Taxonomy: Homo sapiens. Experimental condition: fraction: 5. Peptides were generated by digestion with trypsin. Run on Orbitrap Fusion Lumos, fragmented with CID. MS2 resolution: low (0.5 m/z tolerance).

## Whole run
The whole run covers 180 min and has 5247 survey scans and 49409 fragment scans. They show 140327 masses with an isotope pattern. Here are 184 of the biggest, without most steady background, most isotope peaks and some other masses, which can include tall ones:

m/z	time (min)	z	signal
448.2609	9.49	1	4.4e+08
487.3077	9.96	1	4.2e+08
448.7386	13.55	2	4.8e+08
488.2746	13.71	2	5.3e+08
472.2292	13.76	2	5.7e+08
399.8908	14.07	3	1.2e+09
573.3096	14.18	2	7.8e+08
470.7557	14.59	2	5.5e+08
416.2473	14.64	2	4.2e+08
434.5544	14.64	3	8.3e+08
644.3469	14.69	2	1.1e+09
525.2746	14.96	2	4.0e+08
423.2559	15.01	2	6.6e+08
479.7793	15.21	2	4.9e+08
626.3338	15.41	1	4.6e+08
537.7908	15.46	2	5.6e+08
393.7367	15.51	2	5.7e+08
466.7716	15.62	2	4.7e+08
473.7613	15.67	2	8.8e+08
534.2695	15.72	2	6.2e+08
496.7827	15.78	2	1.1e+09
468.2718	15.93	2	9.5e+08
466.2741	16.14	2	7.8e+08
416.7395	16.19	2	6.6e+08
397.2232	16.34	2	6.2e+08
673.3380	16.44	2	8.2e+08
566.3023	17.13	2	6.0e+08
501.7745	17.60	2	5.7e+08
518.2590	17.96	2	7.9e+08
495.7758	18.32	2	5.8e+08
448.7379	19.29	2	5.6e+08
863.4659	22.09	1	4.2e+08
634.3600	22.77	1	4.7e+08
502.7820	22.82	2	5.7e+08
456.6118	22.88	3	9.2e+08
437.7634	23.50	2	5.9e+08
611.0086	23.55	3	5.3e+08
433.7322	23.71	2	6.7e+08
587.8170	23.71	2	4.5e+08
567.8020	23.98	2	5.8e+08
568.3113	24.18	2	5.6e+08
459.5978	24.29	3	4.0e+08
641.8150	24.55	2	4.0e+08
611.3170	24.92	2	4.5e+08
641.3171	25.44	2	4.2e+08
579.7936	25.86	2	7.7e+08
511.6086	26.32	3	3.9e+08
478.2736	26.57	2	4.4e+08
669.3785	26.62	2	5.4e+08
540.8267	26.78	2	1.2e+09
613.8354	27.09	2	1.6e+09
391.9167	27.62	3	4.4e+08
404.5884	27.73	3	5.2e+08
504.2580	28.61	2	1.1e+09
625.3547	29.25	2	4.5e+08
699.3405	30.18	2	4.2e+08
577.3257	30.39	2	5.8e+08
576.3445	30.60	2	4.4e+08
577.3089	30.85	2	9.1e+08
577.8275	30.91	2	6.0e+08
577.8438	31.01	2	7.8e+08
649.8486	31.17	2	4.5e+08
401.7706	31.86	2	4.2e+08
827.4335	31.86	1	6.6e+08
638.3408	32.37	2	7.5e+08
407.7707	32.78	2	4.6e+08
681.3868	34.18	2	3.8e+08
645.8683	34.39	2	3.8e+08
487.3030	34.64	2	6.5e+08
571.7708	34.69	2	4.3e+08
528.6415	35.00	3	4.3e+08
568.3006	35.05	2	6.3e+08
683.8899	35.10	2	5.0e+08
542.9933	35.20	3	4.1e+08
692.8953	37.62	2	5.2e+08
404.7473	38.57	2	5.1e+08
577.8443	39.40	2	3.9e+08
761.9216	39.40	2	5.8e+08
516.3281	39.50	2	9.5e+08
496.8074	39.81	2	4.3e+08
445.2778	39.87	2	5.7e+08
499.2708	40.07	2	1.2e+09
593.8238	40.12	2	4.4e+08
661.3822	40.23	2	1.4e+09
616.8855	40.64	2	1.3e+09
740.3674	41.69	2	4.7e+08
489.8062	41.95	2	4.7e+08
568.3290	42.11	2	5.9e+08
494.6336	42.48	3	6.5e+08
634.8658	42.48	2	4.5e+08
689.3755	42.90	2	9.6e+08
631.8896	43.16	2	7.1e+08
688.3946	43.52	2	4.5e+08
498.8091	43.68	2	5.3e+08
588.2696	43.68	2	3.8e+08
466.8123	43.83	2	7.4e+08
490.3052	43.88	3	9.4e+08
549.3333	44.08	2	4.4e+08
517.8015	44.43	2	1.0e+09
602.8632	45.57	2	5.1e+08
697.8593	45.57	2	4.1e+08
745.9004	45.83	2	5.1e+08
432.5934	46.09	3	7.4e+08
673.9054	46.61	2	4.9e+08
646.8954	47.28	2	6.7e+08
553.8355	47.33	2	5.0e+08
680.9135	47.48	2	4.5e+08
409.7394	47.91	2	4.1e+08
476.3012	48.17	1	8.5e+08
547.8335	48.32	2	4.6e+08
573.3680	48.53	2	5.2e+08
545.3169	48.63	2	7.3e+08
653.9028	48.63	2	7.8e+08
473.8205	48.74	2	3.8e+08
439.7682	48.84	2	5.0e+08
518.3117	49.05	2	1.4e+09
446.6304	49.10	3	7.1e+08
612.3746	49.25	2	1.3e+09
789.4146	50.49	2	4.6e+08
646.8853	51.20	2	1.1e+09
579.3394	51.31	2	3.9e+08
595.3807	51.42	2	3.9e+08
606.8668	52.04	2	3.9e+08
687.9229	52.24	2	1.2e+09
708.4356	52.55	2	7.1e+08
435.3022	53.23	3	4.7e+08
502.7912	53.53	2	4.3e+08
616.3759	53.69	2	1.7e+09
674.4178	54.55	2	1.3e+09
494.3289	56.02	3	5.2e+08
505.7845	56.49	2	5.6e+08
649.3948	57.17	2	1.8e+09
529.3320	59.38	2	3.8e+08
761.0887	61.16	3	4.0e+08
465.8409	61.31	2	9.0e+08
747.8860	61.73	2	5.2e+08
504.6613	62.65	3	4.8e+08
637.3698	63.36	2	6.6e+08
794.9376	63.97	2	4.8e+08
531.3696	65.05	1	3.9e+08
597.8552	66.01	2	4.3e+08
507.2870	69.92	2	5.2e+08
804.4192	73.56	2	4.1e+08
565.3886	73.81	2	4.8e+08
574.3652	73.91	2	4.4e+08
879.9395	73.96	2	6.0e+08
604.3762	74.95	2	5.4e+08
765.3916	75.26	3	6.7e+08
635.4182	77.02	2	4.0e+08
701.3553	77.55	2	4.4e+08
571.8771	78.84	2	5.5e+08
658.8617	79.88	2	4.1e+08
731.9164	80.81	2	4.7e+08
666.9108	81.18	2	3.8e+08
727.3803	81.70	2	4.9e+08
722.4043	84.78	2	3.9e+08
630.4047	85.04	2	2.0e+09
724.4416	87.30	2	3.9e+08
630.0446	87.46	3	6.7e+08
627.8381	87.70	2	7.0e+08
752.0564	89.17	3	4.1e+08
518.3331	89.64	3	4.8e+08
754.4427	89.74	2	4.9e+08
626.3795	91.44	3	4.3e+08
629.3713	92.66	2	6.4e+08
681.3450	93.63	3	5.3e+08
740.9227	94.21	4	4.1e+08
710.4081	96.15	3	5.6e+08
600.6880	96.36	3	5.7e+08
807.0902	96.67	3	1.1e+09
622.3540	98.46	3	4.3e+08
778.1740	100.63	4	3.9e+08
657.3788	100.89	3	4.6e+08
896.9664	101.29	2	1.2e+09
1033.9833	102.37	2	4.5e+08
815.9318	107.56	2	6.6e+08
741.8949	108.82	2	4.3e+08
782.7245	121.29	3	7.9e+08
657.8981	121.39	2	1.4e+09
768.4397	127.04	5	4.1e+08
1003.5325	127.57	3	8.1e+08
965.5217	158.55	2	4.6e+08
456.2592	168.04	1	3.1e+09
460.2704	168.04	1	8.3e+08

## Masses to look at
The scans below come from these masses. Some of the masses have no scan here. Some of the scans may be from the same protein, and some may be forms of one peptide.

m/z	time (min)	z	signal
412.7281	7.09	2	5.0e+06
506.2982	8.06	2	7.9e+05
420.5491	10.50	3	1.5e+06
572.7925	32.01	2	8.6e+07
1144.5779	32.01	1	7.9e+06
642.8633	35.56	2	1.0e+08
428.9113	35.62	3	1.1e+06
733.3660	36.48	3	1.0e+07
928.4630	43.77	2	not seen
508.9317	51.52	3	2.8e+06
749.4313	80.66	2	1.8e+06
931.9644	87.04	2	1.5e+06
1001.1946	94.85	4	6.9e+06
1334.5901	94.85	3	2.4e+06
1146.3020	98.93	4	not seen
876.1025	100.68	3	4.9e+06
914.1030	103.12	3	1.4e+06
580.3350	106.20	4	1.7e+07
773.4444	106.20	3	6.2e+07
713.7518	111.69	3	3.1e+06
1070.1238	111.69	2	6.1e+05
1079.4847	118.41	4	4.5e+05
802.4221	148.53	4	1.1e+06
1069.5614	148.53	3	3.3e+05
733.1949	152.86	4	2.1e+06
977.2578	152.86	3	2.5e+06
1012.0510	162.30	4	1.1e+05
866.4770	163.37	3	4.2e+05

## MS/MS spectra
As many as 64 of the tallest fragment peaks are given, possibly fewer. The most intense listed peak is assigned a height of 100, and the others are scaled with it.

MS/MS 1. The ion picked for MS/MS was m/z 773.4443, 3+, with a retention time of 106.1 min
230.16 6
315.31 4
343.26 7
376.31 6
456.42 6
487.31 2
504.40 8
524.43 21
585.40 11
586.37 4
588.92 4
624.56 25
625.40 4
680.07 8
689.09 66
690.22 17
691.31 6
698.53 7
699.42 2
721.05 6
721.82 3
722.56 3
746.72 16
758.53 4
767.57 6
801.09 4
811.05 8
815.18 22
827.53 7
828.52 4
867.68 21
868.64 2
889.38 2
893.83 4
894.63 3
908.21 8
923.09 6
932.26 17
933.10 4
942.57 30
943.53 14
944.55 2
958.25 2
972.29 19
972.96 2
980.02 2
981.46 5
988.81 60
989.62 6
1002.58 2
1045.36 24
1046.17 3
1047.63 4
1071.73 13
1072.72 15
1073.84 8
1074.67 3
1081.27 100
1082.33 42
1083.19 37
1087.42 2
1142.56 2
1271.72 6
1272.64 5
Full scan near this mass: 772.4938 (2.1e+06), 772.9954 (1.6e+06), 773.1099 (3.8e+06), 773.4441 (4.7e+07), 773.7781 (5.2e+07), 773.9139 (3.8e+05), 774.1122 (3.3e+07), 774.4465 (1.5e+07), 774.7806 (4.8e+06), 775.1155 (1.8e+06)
Top hit: (+229.16)-IIEIEDEAEK(+229.16)WQK(+229.16)
Conf.: very high, 99%
What each peak is: 315.31 a1 | 343.26 b1 | 376.31 y1 | 456.42 b2 | 487.31 y2-NH3 | 504.40 y2 | 524.43 y4^2+ | 585.40 b3 | 586.37 b3 isotope | 588.92 y5^2+ | 624.56 y6^2+ | 680.07 y7-H2O^2+ | 689.09 y7^2+ | 698.53 b4 | 699.42 b4 isotope | 746.72 y8^2+ | 811.05 y9^2+ | 815.18 b10^2+ | 827.53 b5 | 828.52 b5 isotope | 867.68 y10^2+ | 908.21 b11^2+ | 932.26 y11^2+ | 942.57 b6 | 943.53 b6 isotope | 972.29 b12^2+ | 988.81 y12^2+ | 1047.63 y4 | 1071.73 b7 | 1142.56 b8 | 1271.72 b9 | 1272.64 b9 isotope

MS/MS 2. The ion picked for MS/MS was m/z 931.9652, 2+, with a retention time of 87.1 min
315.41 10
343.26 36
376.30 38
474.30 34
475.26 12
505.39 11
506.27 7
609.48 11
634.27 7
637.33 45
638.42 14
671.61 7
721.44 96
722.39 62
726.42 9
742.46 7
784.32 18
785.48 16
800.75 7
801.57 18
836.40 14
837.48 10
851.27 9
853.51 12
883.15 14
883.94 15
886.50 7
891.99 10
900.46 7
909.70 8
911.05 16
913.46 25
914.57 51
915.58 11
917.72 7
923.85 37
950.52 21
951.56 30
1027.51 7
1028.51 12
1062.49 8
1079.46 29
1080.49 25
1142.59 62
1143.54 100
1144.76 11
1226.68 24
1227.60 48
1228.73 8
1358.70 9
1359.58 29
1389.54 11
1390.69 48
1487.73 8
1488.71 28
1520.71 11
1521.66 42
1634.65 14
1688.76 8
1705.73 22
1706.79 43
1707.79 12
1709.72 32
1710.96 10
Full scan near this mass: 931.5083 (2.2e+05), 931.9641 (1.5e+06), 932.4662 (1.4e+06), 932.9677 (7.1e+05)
Top hit: (+229.16)-LMYFENDSEEK(+229.16)
Conf.: very high, 99%
What each peak is: 315.41 a1 | 343.26 b1 | 376.30 y1 | 474.30 b2 | 475.26 b2 isotope | 505.39 y2 | 609.48 a3 | 634.27 y3 | 637.33 b3 | 638.42 b3 isotope | 721.44 y4 | 784.32 b4 | 836.40 y5 | 913.46 b5 | 923.85 parent-NH3^2+ | 950.52 y6 | 1027.51 b6 | 1062.49 y7-NH3 | 1079.46 y7 | 1142.59 b7 | 1226.68 y8 | 1358.70 b9 | 1389.54 y9 | 1487.73 b10 | 1520.71 y10

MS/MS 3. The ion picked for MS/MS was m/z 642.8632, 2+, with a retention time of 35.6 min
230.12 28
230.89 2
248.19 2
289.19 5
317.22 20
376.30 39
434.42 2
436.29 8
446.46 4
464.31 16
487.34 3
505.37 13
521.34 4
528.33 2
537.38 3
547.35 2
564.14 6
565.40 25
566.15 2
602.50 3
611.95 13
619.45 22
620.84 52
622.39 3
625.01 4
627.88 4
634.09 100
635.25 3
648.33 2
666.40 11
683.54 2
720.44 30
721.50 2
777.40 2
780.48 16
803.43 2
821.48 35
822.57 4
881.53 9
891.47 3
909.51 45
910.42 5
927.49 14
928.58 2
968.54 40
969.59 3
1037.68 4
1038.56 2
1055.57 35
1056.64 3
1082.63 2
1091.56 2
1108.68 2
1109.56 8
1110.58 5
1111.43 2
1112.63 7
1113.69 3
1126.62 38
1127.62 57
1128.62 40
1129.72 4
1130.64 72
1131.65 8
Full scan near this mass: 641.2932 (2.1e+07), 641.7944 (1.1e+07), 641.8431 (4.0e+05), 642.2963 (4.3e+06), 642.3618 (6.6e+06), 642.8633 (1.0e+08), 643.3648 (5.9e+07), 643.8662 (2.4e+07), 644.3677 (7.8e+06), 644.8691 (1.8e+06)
Top hit: (+229.16)-SFTTNEK(+229.16)
Conf.: very high, 99%
What each peak is: 289.19 a1 | 317.22 b1 | 376.30 y1 | 436.29 a2 | 464.31 b2 | 487.34 y2-H2O | 505.37 y2 | 537.38 a3 | 547.35 b3-H2O | 565.40 b3 | 619.45 y3 | 634.09 parent-H2O^2+ | 648.33 b4-H2O | 666.40 b4 | 720.44 y4 | 721.50 y4 isotope | 780.48 b5 | 803.43 y5-H2O | 821.48 y5 | 822.57 y5 isotope | 881.53 a6 | 891.47 b6-H2O | 909.51 b6 | 910.42 b6 isotope | 968.54 y6 | 969.59 y6 isotope

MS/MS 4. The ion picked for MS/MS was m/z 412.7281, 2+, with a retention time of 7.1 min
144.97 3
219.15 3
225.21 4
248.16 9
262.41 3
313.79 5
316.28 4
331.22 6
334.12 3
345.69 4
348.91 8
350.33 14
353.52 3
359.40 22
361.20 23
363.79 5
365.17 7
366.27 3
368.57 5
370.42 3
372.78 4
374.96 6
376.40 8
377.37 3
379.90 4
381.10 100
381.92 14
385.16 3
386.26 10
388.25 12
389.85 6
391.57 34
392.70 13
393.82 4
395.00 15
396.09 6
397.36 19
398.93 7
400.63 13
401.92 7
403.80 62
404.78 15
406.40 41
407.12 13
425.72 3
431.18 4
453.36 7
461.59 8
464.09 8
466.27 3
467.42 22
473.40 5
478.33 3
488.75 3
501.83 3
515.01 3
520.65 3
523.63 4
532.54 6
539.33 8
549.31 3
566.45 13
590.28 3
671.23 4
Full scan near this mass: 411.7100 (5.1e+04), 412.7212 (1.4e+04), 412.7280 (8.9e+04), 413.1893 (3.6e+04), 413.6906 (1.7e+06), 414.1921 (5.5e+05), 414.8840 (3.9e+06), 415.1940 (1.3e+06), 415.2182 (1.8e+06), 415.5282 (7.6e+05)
Top hit: none found

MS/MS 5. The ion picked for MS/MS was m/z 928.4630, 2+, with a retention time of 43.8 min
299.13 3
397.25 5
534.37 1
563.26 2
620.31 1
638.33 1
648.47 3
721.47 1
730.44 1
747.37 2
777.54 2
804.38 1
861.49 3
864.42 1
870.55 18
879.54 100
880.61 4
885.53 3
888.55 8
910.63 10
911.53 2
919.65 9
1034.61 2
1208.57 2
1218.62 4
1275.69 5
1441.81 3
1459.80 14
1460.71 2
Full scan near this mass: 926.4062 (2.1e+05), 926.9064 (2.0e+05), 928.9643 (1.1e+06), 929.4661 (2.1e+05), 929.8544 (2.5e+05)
Top hit: (+229.16)-S(+79.97)PSGPSGSLENGTK(+229.16)
Conf.: very high, 99%
What each peak is: 397.25 b1 | 534.37 y3 | 563.26 b3-H2O | 620.31 b4-H2O | 638.33 b4 | 648.47 y4 | 777.54 y5 | 804.38 b6-H2O | 861.49 b7-H2O | 879.54 parent-H3PO4^2+ | 919.65 parent-H2O^2+ | 1034.61 y8 | 1208.57 b10 | 1218.62 y10 | 1275.69 y11 | 1441.81 y13-H2O | 1459.80 y13 | 1460.71 y13 isotope

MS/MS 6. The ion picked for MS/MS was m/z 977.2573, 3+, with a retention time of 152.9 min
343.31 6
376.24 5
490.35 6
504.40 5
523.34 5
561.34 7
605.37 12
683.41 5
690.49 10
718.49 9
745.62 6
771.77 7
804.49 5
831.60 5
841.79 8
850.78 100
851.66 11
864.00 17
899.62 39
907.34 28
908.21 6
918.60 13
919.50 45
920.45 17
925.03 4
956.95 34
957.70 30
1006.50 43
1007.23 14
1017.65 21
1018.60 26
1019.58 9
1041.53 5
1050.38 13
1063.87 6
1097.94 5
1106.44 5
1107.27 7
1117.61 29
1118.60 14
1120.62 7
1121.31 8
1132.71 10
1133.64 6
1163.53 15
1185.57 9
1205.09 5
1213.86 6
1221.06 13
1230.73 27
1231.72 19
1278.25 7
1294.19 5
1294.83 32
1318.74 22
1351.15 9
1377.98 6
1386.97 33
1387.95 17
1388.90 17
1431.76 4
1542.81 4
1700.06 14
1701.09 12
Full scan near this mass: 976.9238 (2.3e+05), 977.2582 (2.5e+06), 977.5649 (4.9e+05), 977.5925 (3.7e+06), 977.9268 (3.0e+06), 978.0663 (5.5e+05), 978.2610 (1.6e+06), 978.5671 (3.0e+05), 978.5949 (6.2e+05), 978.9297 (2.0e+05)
Top hit: (+229.16)-IFAENDVVIPLK(+229.16)DVSLLTQK(+229.16)
Conf.: very high, 99%
What each peak is: 343.31 b1 | 376.24 y1 | 490.35 b2 | 504.40 y2 | 561.34 b3 | 605.37 y3 | 690.49 b4 | 718.49 y4 | 745.62 y9^2+ | 804.49 b5 | 831.60 y5 | 850.78 y11^2+ | 899.62 b12^2+ | 907.34 y12^2+ | 918.60 y6 | 919.50 b6 | 920.45 b6 isotope | 956.95 y13^2+ or b13^2+ | 1006.50 y14^2+ or b14^2+ | 1017.65 y7 | 1018.60 b7 | 1019.58 b7 isotope | 1050.38 b15^2+ | 1063.87 y15^2+ | 1117.61 b8 | 1118.60 b8 isotope | 1120.62 y16^2+ | 1132.71 y8 | 1133.64 y8 isotope | 1163.53 b17^2+ | 1185.57 y17^2+ | 1213.86 b18^2+ | 1221.06 y18^2+ | 1230.73 b9 | 1231.72 b9 isotope | 1294.19 y19^2+ | 1700.06 y11 | 1701.09 y11 isotope

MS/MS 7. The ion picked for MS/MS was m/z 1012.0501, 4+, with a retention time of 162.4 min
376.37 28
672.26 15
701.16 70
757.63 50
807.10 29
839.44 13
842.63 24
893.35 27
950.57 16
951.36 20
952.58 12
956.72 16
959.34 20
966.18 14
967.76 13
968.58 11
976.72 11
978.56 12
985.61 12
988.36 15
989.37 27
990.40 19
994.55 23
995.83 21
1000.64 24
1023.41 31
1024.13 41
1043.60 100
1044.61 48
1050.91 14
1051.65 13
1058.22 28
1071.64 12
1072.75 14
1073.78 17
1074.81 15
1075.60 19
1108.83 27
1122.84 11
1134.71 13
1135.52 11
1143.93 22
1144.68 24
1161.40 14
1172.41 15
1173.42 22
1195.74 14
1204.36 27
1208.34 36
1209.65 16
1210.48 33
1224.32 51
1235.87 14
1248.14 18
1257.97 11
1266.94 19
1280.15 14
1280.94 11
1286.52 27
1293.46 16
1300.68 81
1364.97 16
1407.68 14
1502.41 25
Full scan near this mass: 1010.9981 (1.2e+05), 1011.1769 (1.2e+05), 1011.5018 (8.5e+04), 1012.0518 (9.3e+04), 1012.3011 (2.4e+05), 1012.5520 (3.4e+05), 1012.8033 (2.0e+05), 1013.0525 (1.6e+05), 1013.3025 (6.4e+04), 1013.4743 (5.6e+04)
Top hit: (+42.01)-M(+15.99)DLNSASTVVLQVLTQATSQDTAVLK(+229.16)PAEEQLK(+229.16)
Conf.: very high, 99%
What each peak is: 376.37 y1 | 672.26 b6-H2O | 701.16 y8^2+ | 757.63 y9^2+ | 842.63 y11^2+ | 950.57 y13^2+ | 959.34 b9-H2O | 966.18 b18^2+ | 1000.64 b19-H2O^2+ | 1043.60 y7 | 1044.61 y7 isotope | 1058.22 y15^2+ | 1073.78 b20^2+ | 1108.83 y16^2+ | 1208.34 y18^2+ | 1210.48 y30^3+ | 1266.94 b24^2+ | 1300.68 b12-NH3 | 1364.97 y21^2+

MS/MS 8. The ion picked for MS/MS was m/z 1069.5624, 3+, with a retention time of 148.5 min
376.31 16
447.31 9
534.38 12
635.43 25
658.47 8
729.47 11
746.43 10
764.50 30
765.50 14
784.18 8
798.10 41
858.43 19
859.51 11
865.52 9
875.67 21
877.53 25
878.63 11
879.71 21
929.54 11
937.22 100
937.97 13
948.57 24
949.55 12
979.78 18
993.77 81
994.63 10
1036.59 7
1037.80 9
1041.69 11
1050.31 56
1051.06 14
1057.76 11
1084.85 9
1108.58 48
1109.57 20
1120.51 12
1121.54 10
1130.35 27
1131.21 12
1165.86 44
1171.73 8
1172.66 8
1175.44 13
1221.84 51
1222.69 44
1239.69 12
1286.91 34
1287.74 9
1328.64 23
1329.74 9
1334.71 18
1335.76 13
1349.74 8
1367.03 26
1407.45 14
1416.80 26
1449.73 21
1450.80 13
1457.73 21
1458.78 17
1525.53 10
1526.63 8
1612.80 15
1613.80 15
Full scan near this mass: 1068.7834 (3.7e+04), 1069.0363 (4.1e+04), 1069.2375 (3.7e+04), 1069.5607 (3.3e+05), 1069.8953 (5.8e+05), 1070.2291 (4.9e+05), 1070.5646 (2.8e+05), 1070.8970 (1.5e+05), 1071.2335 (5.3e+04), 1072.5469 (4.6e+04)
Top hit: (+229.16)-EVSLAEAQSLAEHYDILC(+57.02)AIETSAK(+229.16)
Conf.: very high, 99%
What each peak is: 376.31 y1 | 447.31 y2 | 534.38 y3 | 635.43 y4 | 658.47 b4 | 729.47 b5 | 746.43 y5-H2O | 764.50 y5 | 765.50 y5 isotope | 798.10 b13^2+ | 858.43 b6 | 875.67 y13^2+ | 877.53 y6 | 878.63 y6 isotope | 879.71 b14^2+ | 929.54 b7 | 937.22 b15^2+ | 948.57 y7 | 949.55 y7 isotope | 993.77 b16^2+ | 1050.31 b17^2+ | 1108.58 y8 | 1109.57 y8 isotope | 1165.86 b19^2+ | 1175.44 y19^2+ | 1221.84 y9 or b20^2+ | 1239.69 b10-H2O or y20^2+ | 1286.91 b21^2+ | 1334.71 y10 | 1335.76 y10 isotope | 1449.73 y11 | 1450.80 y11 isotope | 1457.73 b12 | 1458.78 b12 isotope | 1612.80 y12 | 1613.80 y12 isotope

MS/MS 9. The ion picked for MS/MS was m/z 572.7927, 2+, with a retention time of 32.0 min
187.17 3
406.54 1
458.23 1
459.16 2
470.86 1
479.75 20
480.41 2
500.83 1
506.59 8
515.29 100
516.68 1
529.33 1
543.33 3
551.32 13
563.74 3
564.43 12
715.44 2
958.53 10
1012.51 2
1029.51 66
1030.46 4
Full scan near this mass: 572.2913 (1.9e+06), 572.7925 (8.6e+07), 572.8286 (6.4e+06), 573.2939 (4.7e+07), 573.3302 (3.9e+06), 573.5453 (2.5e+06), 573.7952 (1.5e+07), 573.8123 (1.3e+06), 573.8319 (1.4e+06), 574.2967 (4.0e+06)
Top hit: (+229.16)-GNGIGSNEAP
Conf.: high, 90%
What each peak is: 187.17 y2 | 543.33 a4 | 563.74 parent-H2O^2+ | 715.44 b6 | 958.53 b8 | 1012.51 b9-NH3 | 1029.51 b9 | 1030.46 b9 isotope

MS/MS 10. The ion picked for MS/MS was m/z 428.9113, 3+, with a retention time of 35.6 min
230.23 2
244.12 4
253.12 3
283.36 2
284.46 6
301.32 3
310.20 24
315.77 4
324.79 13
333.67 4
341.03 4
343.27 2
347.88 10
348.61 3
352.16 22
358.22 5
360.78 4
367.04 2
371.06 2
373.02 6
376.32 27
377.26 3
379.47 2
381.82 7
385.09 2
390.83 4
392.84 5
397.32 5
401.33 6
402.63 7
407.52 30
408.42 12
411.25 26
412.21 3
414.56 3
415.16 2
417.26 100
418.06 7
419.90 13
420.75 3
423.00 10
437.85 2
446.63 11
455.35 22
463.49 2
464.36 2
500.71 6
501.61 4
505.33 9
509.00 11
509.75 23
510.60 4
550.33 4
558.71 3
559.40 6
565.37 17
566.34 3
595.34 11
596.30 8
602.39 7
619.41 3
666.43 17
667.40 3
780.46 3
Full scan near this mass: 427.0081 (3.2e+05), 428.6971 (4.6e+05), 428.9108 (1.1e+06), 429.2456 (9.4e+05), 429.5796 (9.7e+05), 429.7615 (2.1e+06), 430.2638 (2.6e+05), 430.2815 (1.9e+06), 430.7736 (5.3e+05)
Same neutral mass as scan 3, in a different charge state and at about the same time. Shared peaks include that scan's b3, b4, b5, y1, y2 and y3.
Top hit: (+229.16)-SFTTNEK(+229.16)
Conf.: high, 95%
What each peak is: 310.20 y3^2+ | 324.79 b4-H2O^2+ | 360.78 y4^2+ | 376.32 y1 | 377.26 y1 isotope | 411.25 y5^2+ | 423.00 parent-H2O^3+ | 455.35 b6^2+ | 505.33 y2 | 565.37 b3 | 566.34 b3 isotope | 619.41 y3 | 666.43 b4 | 667.40 b4 isotope | 780.46 b5

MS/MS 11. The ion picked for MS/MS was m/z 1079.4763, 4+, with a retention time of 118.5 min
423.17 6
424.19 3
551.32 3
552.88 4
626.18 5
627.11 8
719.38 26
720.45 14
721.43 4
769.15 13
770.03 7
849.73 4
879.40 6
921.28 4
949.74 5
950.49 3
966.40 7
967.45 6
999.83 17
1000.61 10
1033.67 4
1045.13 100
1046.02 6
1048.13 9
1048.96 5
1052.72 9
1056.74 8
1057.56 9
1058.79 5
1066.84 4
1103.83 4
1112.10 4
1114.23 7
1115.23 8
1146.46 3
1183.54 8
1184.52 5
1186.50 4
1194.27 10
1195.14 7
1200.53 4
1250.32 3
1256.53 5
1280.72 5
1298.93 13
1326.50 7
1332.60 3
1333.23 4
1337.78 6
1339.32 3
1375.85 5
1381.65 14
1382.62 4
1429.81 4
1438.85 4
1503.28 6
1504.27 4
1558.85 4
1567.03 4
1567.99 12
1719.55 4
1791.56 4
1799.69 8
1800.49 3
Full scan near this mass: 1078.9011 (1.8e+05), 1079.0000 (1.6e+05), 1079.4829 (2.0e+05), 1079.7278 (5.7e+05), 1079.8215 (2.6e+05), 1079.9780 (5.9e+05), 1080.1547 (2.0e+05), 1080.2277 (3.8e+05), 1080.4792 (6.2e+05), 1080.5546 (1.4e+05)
Top hit: (+229.16)-FC(+57.02)K(+229.16)PLFWVC(+57.02)DSVNDC(+57.02)GDNSDEQGC(+57.02)SC(+57.02)PAQTFR
Conf.: high, 90%
What each peak is: 423.17 y3 | 551.32 y4 | 552.88 b5^2+ | 719.38 y6 | 720.45 y6 isotope | 769.15 b8^2+ | 879.40 y7 | 966.40 y8 | 999.83 b12^2+ | 1045.13 y18^2+ | 1056.74 b13^2+ | 1114.23 b14^2+ | 1183.54 y10 | 1184.52 y10 isotope | 1194.27 b15^2+

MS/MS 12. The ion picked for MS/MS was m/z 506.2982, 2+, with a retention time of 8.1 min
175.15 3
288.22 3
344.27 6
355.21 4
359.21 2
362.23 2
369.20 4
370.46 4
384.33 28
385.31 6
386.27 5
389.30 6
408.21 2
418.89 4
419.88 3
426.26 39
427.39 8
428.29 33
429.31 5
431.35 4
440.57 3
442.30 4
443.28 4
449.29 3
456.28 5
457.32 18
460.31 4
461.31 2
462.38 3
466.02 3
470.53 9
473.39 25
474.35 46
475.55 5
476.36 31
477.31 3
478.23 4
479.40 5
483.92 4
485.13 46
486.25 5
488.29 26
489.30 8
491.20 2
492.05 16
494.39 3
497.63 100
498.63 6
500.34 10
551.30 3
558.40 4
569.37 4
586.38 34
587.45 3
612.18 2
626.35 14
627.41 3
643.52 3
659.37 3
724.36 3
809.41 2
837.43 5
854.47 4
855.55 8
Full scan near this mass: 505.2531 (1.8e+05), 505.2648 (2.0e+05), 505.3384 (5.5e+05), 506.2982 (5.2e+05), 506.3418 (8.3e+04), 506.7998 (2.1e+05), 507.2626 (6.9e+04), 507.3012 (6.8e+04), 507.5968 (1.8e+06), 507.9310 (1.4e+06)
Top hit: (+229.16)-RAEGPPR
Conf.: very high, 98%
What each peak is: 175.15 y1 | 369.20 y3 | 426.26 y4 | 427.39 y4 isotope | 457.32 b2 | 497.63 parent-H2O^2+ | 558.40 a3 | 569.37 b3-NH3 | 586.38 b3 | 587.45 b3 isotope | 626.35 y6 | 627.41 y6 isotope | 643.52 b4 | 837.43 b6

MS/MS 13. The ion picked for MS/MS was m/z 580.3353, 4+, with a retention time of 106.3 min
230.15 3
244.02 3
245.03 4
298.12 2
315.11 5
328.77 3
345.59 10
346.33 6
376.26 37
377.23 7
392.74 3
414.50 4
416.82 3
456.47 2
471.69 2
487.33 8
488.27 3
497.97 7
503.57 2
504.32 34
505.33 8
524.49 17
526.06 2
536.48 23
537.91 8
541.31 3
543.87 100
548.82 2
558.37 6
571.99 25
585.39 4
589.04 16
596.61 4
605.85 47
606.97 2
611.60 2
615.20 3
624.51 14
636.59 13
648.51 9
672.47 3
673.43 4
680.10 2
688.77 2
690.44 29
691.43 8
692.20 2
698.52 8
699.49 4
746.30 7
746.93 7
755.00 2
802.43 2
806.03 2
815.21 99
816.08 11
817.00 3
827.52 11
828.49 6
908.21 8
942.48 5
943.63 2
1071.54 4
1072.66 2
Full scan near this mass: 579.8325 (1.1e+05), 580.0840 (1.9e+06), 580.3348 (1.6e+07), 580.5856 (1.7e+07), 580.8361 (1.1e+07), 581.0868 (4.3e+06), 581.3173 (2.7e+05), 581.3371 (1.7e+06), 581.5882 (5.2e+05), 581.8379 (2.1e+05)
The same neutral mass as scan 1, in a different charge state and at about the same time. The peaks in common include scan 1's b7, b10^2+, b11^2+, y1, y2, y4^2+, y5^2+ and y6^2+.
Top hit: (+229.16)-IIEIEDEAEK(+229.16)WQK(+229.16)
Conf.: very high, 99%
What each peak is: 345.59 y3^2+ | 376.26 y1 | 377.23 y1 isotope | 456.47 b2 | 487.33 y2-NH3 | 488.27 y2-NH3 isotope | 504.32 y2 | 505.33 y2 isotope | 524.49 y4^2+ | 536.48 b7^2+ | 571.99 b8^2+ | 585.39 b3 | 589.04 y5^2+ | 624.51 y6^2+ | 636.59 b9^2+ | 672.47 y3-H2O | 673.43 y3-NH3 | 690.44 y3 | 691.43 y3 isotope | 698.52 b4 | 699.49 b4 isotope | 815.21 b10^2+ | 827.52 b5 | 828.49 b5 isotope | 908.21 b11^2+ | 942.48 b6 | 943.63 b6 isotope | 1071.54 b7 | 1072.66 b7 isotope

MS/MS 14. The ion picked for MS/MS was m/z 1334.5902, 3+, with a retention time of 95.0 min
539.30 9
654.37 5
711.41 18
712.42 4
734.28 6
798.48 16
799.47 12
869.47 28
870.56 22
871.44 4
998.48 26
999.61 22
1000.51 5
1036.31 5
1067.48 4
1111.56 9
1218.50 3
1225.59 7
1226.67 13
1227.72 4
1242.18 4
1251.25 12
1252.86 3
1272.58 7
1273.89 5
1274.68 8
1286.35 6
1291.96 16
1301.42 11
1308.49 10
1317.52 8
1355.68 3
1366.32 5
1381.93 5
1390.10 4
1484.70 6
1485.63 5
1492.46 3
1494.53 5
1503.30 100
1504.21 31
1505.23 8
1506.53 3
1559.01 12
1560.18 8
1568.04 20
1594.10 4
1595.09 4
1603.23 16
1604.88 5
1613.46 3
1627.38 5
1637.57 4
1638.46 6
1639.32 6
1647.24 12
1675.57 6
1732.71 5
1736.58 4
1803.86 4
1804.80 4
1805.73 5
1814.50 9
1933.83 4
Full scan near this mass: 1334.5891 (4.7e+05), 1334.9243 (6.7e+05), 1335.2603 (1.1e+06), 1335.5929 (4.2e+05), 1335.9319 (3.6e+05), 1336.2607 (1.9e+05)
Top hit: (+42.01)-SGWESYYK(+229.16)TEGDEEAEEEQEENLEASGDYK(+229.16)
Conf.: high, 90%
What each peak is: 539.30 y2 | 654.37 y3 | 711.41 y4 | 712.42 y4 isotope | 734.28 b6-H2O | 798.48 y5 | 869.47 y6 | 998.48 y7 | 1111.56 y8 | 1225.59 y9 | 1272.58 b8 | 1291.96 y29^3+ | 1355.68 b9-H2O | 1484.70 b10-H2O | 1732.71 b28^2+ | 1803.86 b13 | 1804.80 b29-H2O^2+

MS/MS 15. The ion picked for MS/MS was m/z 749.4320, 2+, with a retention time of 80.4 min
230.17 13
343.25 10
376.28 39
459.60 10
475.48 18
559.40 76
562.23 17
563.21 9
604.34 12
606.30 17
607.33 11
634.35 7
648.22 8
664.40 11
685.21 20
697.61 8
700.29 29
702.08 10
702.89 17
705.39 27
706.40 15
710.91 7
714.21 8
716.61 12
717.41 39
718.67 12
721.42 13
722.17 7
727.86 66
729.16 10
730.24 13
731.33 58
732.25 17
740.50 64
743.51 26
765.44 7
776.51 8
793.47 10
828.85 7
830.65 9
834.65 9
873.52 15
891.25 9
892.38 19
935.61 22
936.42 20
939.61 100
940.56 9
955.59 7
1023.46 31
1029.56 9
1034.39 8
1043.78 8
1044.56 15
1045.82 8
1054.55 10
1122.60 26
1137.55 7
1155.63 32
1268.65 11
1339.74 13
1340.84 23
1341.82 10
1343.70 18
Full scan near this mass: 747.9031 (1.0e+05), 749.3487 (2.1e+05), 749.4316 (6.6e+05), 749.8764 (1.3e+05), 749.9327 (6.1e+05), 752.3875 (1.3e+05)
Top hit: (+229.16)-LTDSFTEVK(+229.16)
Conf.: very high, 99%
What each peak is: 343.25 b1 | 376.28 y1 | 475.48 y2 | 559.40 b3 | 604.34 y3 | 705.39 y4 | 706.40 y4 isotope | 740.50 parent-H2O^2+ | 765.44 a5 | 793.47 b5 | 939.61 y6 | 940.56 y6 isotope | 1023.46 b7 | 1054.55 y7 | 1122.60 b8 | 1137.55 y8-H2O | 1155.63 y8

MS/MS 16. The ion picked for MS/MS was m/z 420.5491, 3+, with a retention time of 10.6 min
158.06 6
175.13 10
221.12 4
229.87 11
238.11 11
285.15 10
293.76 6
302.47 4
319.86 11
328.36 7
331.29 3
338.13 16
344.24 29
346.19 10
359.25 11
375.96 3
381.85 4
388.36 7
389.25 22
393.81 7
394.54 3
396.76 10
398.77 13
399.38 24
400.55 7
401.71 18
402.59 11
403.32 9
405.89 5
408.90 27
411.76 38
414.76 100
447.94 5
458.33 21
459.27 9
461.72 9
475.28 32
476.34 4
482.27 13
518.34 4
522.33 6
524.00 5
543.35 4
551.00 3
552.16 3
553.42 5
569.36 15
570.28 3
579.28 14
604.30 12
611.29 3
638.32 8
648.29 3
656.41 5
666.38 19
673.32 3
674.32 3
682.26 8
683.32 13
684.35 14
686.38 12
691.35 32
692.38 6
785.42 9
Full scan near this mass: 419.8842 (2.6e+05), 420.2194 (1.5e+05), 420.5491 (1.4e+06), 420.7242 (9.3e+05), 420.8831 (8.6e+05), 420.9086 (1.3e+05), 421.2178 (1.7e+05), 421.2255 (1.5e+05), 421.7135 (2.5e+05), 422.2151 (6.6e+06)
Top hit: (+229.16)-GGPQSEHYR
Conf.: very high, 99%
What each peak is: 175.13 y1 | 238.11 y3^2+ | 285.15 b4^2+ | 338.13 y2 | 344.24 b2 | 346.19 y5^2+ | 414.76 parent-H2O^3+ | 461.72 b7^2+ | 475.28 y3 | 476.34 y3 isotope | 543.35 b8^2+ | 569.36 b4 | 570.28 b4 isotope | 604.30 y4 | 656.41 b5 | 673.32 y5-H2O | 691.35 y5 | 692.38 y5 isotope | 785.42 b6

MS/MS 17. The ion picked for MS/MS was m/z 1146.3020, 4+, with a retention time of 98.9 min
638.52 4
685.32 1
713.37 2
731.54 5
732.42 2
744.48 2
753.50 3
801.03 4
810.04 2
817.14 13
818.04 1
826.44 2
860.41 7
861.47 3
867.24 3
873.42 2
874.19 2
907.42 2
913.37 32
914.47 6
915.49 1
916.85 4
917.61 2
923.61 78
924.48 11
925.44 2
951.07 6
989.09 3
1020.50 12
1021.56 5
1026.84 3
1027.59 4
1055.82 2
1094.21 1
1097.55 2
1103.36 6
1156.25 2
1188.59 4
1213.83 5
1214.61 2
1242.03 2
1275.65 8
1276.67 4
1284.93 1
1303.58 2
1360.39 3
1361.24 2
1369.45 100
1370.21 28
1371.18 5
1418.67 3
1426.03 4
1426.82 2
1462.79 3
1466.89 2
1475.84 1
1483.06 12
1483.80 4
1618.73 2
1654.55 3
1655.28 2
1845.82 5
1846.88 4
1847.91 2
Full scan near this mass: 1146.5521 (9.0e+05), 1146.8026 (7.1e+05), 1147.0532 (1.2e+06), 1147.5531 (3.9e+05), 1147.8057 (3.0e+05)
Top hit: (+229.16)-DAESVEC(+57.02)PDADSLNIPDVDEEGYSIK(+229.16)PETNQNDTK(+229.16)
Conf.: high, 90%
What each peak is: 638.52 y9^2+ | 713.37 b5-H2O | 817.14 y10^2+ | 860.41 b6 | 861.47 b6 isotope | 873.42 y11^2+ | 913.37 y20^3+ | 923.61 b15^2+ | 1020.50 b7 | 1021.56 b7 isotope | 1213.83 y17^2+ | 1275.65 y9 | 1276.67 y9 isotope | 1303.58 b10 | 1369.45 y20^2+ | 1418.67 b11 | 1426.03 y21^2+ | 1483.06 y22^2+ | 1618.73 b13 | 1654.55 b26^2+ | 1845.82 b15 | 1846.88 b15 isotope

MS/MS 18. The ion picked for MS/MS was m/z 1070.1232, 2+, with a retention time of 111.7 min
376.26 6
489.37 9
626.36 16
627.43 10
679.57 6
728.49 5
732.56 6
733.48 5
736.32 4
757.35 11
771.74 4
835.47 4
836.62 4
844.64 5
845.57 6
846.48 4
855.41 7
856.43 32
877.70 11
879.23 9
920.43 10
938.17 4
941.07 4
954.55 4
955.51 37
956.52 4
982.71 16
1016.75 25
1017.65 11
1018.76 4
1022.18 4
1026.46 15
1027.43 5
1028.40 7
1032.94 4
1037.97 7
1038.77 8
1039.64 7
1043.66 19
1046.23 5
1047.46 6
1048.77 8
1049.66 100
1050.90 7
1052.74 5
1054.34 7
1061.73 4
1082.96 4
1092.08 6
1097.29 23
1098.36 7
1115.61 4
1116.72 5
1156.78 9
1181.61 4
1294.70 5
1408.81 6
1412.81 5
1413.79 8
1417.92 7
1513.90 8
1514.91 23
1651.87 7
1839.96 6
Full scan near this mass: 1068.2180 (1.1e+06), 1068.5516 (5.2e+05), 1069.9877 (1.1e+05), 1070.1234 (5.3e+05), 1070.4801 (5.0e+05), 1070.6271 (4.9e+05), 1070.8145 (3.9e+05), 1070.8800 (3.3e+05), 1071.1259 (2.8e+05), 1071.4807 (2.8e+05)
Top hit: (+229.16)-APIDTPTQQLIQDIK(+229.16)
Conf.: high, 90%
What each peak is: 376.26 y1 | 489.37 y2 | 626.36 b4 | 732.56 y4 | 757.35 y11^2+ | 845.57 y5 | 846.48 y5 isotope | 920.43 y14^2+ | 1181.61 b9 | 1294.70 b10 | 1412.81 y10 | 1513.90 y11

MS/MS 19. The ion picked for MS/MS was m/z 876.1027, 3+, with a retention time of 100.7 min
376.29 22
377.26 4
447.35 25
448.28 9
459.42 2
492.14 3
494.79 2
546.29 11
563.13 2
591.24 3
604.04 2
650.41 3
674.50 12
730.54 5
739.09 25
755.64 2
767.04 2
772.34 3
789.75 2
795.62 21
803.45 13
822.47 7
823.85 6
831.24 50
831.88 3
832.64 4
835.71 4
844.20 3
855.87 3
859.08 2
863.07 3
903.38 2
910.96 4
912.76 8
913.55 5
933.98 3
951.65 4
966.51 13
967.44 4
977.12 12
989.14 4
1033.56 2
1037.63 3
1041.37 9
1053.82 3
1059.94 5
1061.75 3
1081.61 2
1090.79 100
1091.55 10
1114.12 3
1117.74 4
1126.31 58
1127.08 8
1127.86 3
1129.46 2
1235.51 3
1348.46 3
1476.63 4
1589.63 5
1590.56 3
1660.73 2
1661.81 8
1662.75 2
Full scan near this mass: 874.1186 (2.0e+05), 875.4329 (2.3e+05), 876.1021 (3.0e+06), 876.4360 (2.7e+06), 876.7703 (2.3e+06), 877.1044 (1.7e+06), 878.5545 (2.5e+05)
Top hit: not identified

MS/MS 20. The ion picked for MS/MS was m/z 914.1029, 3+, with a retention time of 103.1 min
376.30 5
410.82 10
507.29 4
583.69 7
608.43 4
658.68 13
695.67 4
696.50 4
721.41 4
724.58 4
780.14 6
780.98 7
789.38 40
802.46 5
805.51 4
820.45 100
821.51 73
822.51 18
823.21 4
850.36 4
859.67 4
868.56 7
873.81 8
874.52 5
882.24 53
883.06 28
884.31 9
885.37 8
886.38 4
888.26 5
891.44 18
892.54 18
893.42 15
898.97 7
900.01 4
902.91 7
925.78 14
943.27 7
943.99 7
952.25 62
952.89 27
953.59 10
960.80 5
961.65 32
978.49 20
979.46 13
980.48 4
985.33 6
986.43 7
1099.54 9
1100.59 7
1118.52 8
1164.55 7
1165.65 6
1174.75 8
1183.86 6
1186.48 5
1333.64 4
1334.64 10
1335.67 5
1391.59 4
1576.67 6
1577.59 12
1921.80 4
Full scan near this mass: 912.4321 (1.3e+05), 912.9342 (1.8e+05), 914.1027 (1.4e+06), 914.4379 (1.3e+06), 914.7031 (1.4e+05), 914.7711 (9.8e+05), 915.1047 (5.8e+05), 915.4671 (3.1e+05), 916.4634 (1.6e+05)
Top hit: (+229.16)-YVNN(+0.98)YTNSFGGEWSAPDTMK(+229.16)
Conf.: low, 50%
Also possible: (+229.16)-YVN(+0.98)NYTNSFGGEWSAPDTMK(+229.16) (low, 45%)
Same sequence; the site is what is uncertain.
What each peak is, taking the likeliest candidate: 376.30 y1 | 410.82 y5^2+ | 507.29 y2 | 608.43 y3 | 721.41 b4 | 802.46 y5-H2O | 820.45 y5 | 874.52 y6-NH3 | 882.24 b13^2+ | 891.44 y6 | 925.78 b14^2+ | 952.25 b15-H2O^2+ | 978.49 y7 | 979.46 y7 isotope | 985.33 b6 | 1099.54 b7 | 1100.59 b7 isotope | 1164.55 y8 | 1174.75 y19^2+ | 1186.48 b8 | 1333.64 b9 | 1576.67 b12

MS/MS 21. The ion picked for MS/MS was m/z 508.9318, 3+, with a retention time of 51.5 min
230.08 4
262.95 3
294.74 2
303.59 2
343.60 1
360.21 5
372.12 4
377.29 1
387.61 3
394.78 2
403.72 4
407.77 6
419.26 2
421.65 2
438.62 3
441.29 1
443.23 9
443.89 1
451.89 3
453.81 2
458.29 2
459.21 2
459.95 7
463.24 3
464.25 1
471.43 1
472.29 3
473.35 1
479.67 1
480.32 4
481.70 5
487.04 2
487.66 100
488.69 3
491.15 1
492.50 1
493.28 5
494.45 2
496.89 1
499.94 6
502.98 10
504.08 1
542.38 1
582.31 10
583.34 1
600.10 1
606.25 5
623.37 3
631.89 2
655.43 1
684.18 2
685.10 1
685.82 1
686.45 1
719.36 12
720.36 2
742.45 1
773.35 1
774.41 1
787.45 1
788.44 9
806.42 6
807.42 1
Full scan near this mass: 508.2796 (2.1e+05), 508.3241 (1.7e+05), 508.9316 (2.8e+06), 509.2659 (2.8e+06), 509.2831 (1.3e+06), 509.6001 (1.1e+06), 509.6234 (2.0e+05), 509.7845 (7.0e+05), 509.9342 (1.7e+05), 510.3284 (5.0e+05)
Top hit: (+229.16)-QTM(+15.99)LSHYRPF
Conf.: very high, 99%
What each peak is: 472.29 b6^2+ | 502.98 parent-H2O^3+ | 582.31 y4 | 583.34 y4 isotope | 606.25 b3 | 631.89 b8^2+ | 719.36 y5 or b4 | 788.44 b5-H2O

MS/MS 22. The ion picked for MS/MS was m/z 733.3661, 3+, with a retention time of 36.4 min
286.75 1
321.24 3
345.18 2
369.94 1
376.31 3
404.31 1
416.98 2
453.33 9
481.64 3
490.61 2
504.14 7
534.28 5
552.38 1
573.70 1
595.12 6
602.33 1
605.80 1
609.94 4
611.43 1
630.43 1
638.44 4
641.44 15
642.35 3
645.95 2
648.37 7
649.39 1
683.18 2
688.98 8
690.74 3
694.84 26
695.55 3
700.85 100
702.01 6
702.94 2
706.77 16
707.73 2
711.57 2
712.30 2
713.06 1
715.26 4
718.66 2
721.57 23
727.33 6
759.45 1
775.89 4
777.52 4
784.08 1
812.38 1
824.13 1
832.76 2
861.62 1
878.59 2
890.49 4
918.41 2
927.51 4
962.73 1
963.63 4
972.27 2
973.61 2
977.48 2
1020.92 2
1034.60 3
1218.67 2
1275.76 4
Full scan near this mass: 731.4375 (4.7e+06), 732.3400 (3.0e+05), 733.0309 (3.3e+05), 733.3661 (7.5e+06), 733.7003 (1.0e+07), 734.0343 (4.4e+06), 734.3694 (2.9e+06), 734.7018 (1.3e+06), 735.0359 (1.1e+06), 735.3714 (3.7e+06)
Relative to scan 5, this peptide measures about 342.17 Da heavier. The peaks in common include that scan's y4, y5, y8, y10 and y11.
Top hit: (+229.16)-DARS(+79.97)PSGPSGSLENGTK(+229.16)
Conf.: high, 90%
Also possible: (+229.16)-DARSPS(+79.97)GPSGSLENGTK(+229.16) (very low, 5%)
Same sequence; the site is what is uncertain.
What each peak is, taking the likeliest candidate: 321.24 b4-H3PO4^2+ | 345.18 b1 | 376.31 y1 | 453.33 b6-H2O^2+ | 609.94 y10^2+ | 638.44 y11^2+ | 641.44 b4-H3PO4 | 642.35 b4-H3PO4 isotope | 648.37 y4 | 649.39 y4 isotope | 700.85 parent-H3PO4^3+ | 721.57 y13-H2O^2+ | 775.89 b13^2+ | 777.52 y5 | 890.49 y6 | 927.51 y16^2+ | 977.48 y7 | 1034.60 y8 | 1218.67 y10 | 1275.76 y11

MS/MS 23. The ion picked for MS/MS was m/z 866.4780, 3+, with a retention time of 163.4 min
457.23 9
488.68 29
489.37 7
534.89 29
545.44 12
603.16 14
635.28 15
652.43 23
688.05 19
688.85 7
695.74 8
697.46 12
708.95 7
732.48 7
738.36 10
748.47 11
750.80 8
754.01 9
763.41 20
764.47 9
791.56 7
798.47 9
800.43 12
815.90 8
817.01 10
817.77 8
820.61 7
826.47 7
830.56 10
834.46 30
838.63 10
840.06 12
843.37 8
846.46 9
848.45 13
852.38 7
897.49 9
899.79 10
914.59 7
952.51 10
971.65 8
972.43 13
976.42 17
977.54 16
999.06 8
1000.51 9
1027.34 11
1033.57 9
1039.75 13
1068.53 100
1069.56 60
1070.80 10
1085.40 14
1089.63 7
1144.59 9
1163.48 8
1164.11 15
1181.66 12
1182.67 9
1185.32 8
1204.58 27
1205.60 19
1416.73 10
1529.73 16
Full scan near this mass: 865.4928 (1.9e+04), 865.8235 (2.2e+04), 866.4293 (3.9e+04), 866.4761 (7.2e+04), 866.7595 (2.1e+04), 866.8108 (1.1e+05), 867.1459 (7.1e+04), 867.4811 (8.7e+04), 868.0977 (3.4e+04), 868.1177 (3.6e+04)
Top hit: (+229.16)-EEFLDLLDVLLPHAQTYVPR
Conf.: very high, 99%
What each peak is: 534.89 y9^2+ | 635.28 y5 or b3 | 697.46 y12^2+ | 708.95 b10^2+ | 748.47 b4 | 763.41 y6 | 764.47 y6 isotope | 834.46 y7 | 976.42 b6 | 1068.53 y9 | 1069.56 y9 isotope | 1089.63 b7 | 1164.11 b18^2+ | 1181.66 y10 | 1182.67 y10 isotope | 1204.58 b8 | 1205.60 b8 isotope | 1416.73 b10 | 1529.73 b11

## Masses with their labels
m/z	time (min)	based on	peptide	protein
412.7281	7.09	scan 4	unknown	-
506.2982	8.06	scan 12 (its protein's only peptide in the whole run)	(+229.16)-RAEGPPR	MLF2 (rests on one peptide)
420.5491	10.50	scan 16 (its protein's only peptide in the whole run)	(+229.16)-GGPQSEHYR	CPTP (rests on one peptide)
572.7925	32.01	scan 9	(+229.16)-GNGIGSNEAP	TRIM29
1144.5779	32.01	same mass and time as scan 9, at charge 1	(+229.16)-GNGIGSNEAP	TRIM29
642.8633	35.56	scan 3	(+229.16)-SFTTNEK(+229.16)	TRIM29
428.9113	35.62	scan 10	(+229.16)-SFTTNEK(+229.16)	TRIM29
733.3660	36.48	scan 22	(+229.16)-DARS(+79.97)PSGPSGSLENGTK(+229.16) (site uncertain)	TRIM29
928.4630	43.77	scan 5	(+229.16)-S(+79.97)PSGPSGSLENGTK(+229.16)	TRIM29
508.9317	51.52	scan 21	(+229.16)-QTM(+15.99)LSHYRPF	TRIM29
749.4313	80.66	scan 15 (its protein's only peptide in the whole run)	(+229.16)-LTDSFTEVK(+229.16)	TENT4B (rests on one peptide)
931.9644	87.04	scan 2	(+229.16)-LMYFENDSEEK(+229.16)	MYO10
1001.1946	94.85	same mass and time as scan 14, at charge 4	(+42.01)-SGWESYYK(+229.16)TEGDEEAEEEQEENLEASGDYK(+229.16)	XRCC6
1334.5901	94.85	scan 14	(+42.01)-SGWESYYK(+229.16)TEGDEEAEEEQEENLEASGDYK(+229.16)	XRCC6
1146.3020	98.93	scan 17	(+229.16)-DAESVEC(+57.02)PDADSLNIPDVDEEGYSIK(+229.16)PETNQNDTK(+229.16)	FCHO2
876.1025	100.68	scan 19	unknown	-
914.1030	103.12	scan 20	(+229.16)-YVNN(+0.98)YTNSFGGEWSAPDTMK(+229.16) (site uncertain)	TRIM29
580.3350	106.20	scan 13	(+229.16)-IIEIEDEAEK(+229.16)WQK(+229.16)	TRIM29
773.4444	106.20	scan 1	(+229.16)-IIEIEDEAEK(+229.16)WQK(+229.16)	TRIM29
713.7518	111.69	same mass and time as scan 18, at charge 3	(+229.16)-APIDTPTQQLIQDIK(+229.16)	MYO10
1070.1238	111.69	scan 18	(+229.16)-APIDTPTQQLIQDIK(+229.16)	MYO10
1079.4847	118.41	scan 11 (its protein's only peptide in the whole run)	(+229.16)-FC(+57.02)K(+229.16)PLFWVC(+57.02)DSVNDC(+57.02)GDNSDEQGC(+57.02)SC(+57.02)PAQTFR	ST14 (rests on one peptide)
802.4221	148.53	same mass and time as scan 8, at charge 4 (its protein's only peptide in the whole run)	(+229.16)-EVSLAEAQSLAEHYDILC(+57.02)AIETSAK(+229.16)	RAB43 (rests on one peptide)
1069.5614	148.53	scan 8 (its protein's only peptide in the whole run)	(+229.16)-EVSLAEAQSLAEHYDILC(+57.02)AIETSAK(+229.16)	RAB43 (rests on one peptide)
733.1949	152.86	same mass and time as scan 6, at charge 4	(+229.16)-IFAENDVVIPLK(+229.16)DVSLLTQK(+229.16)	CMBL
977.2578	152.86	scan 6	(+229.16)-IFAENDVVIPLK(+229.16)DVSLLTQK(+229.16)	CMBL
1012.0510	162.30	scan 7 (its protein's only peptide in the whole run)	(+42.01)-M(+15.99)DLNSASTVVLQVLTQATSQDTAVLK(+229.16)PAEEQLK(+229.16)	IPO11 (rests on one peptide)
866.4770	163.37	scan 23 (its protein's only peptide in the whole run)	(+229.16)-EEFLDLLDVLLPHAQTYVPR	USB1 (rests on one peptide)

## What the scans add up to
- Scans 1, 3, 5, 9, 10, 13, 20, 21 and 22: 7 peptides of Tripartite motif-containing protein 29 (TRIM29, Q14134). These scans cover residues 18-34, 282-294, 301-307, 450-469, 565-574 and 579-588 of its 588 residues.
- Scans 2 and 18: 2 peptides of Unconventional myosin-X (MYO10, Q9HD67). These scans cover residues 1246-1256 and 1500-1514 of its 2058 residues.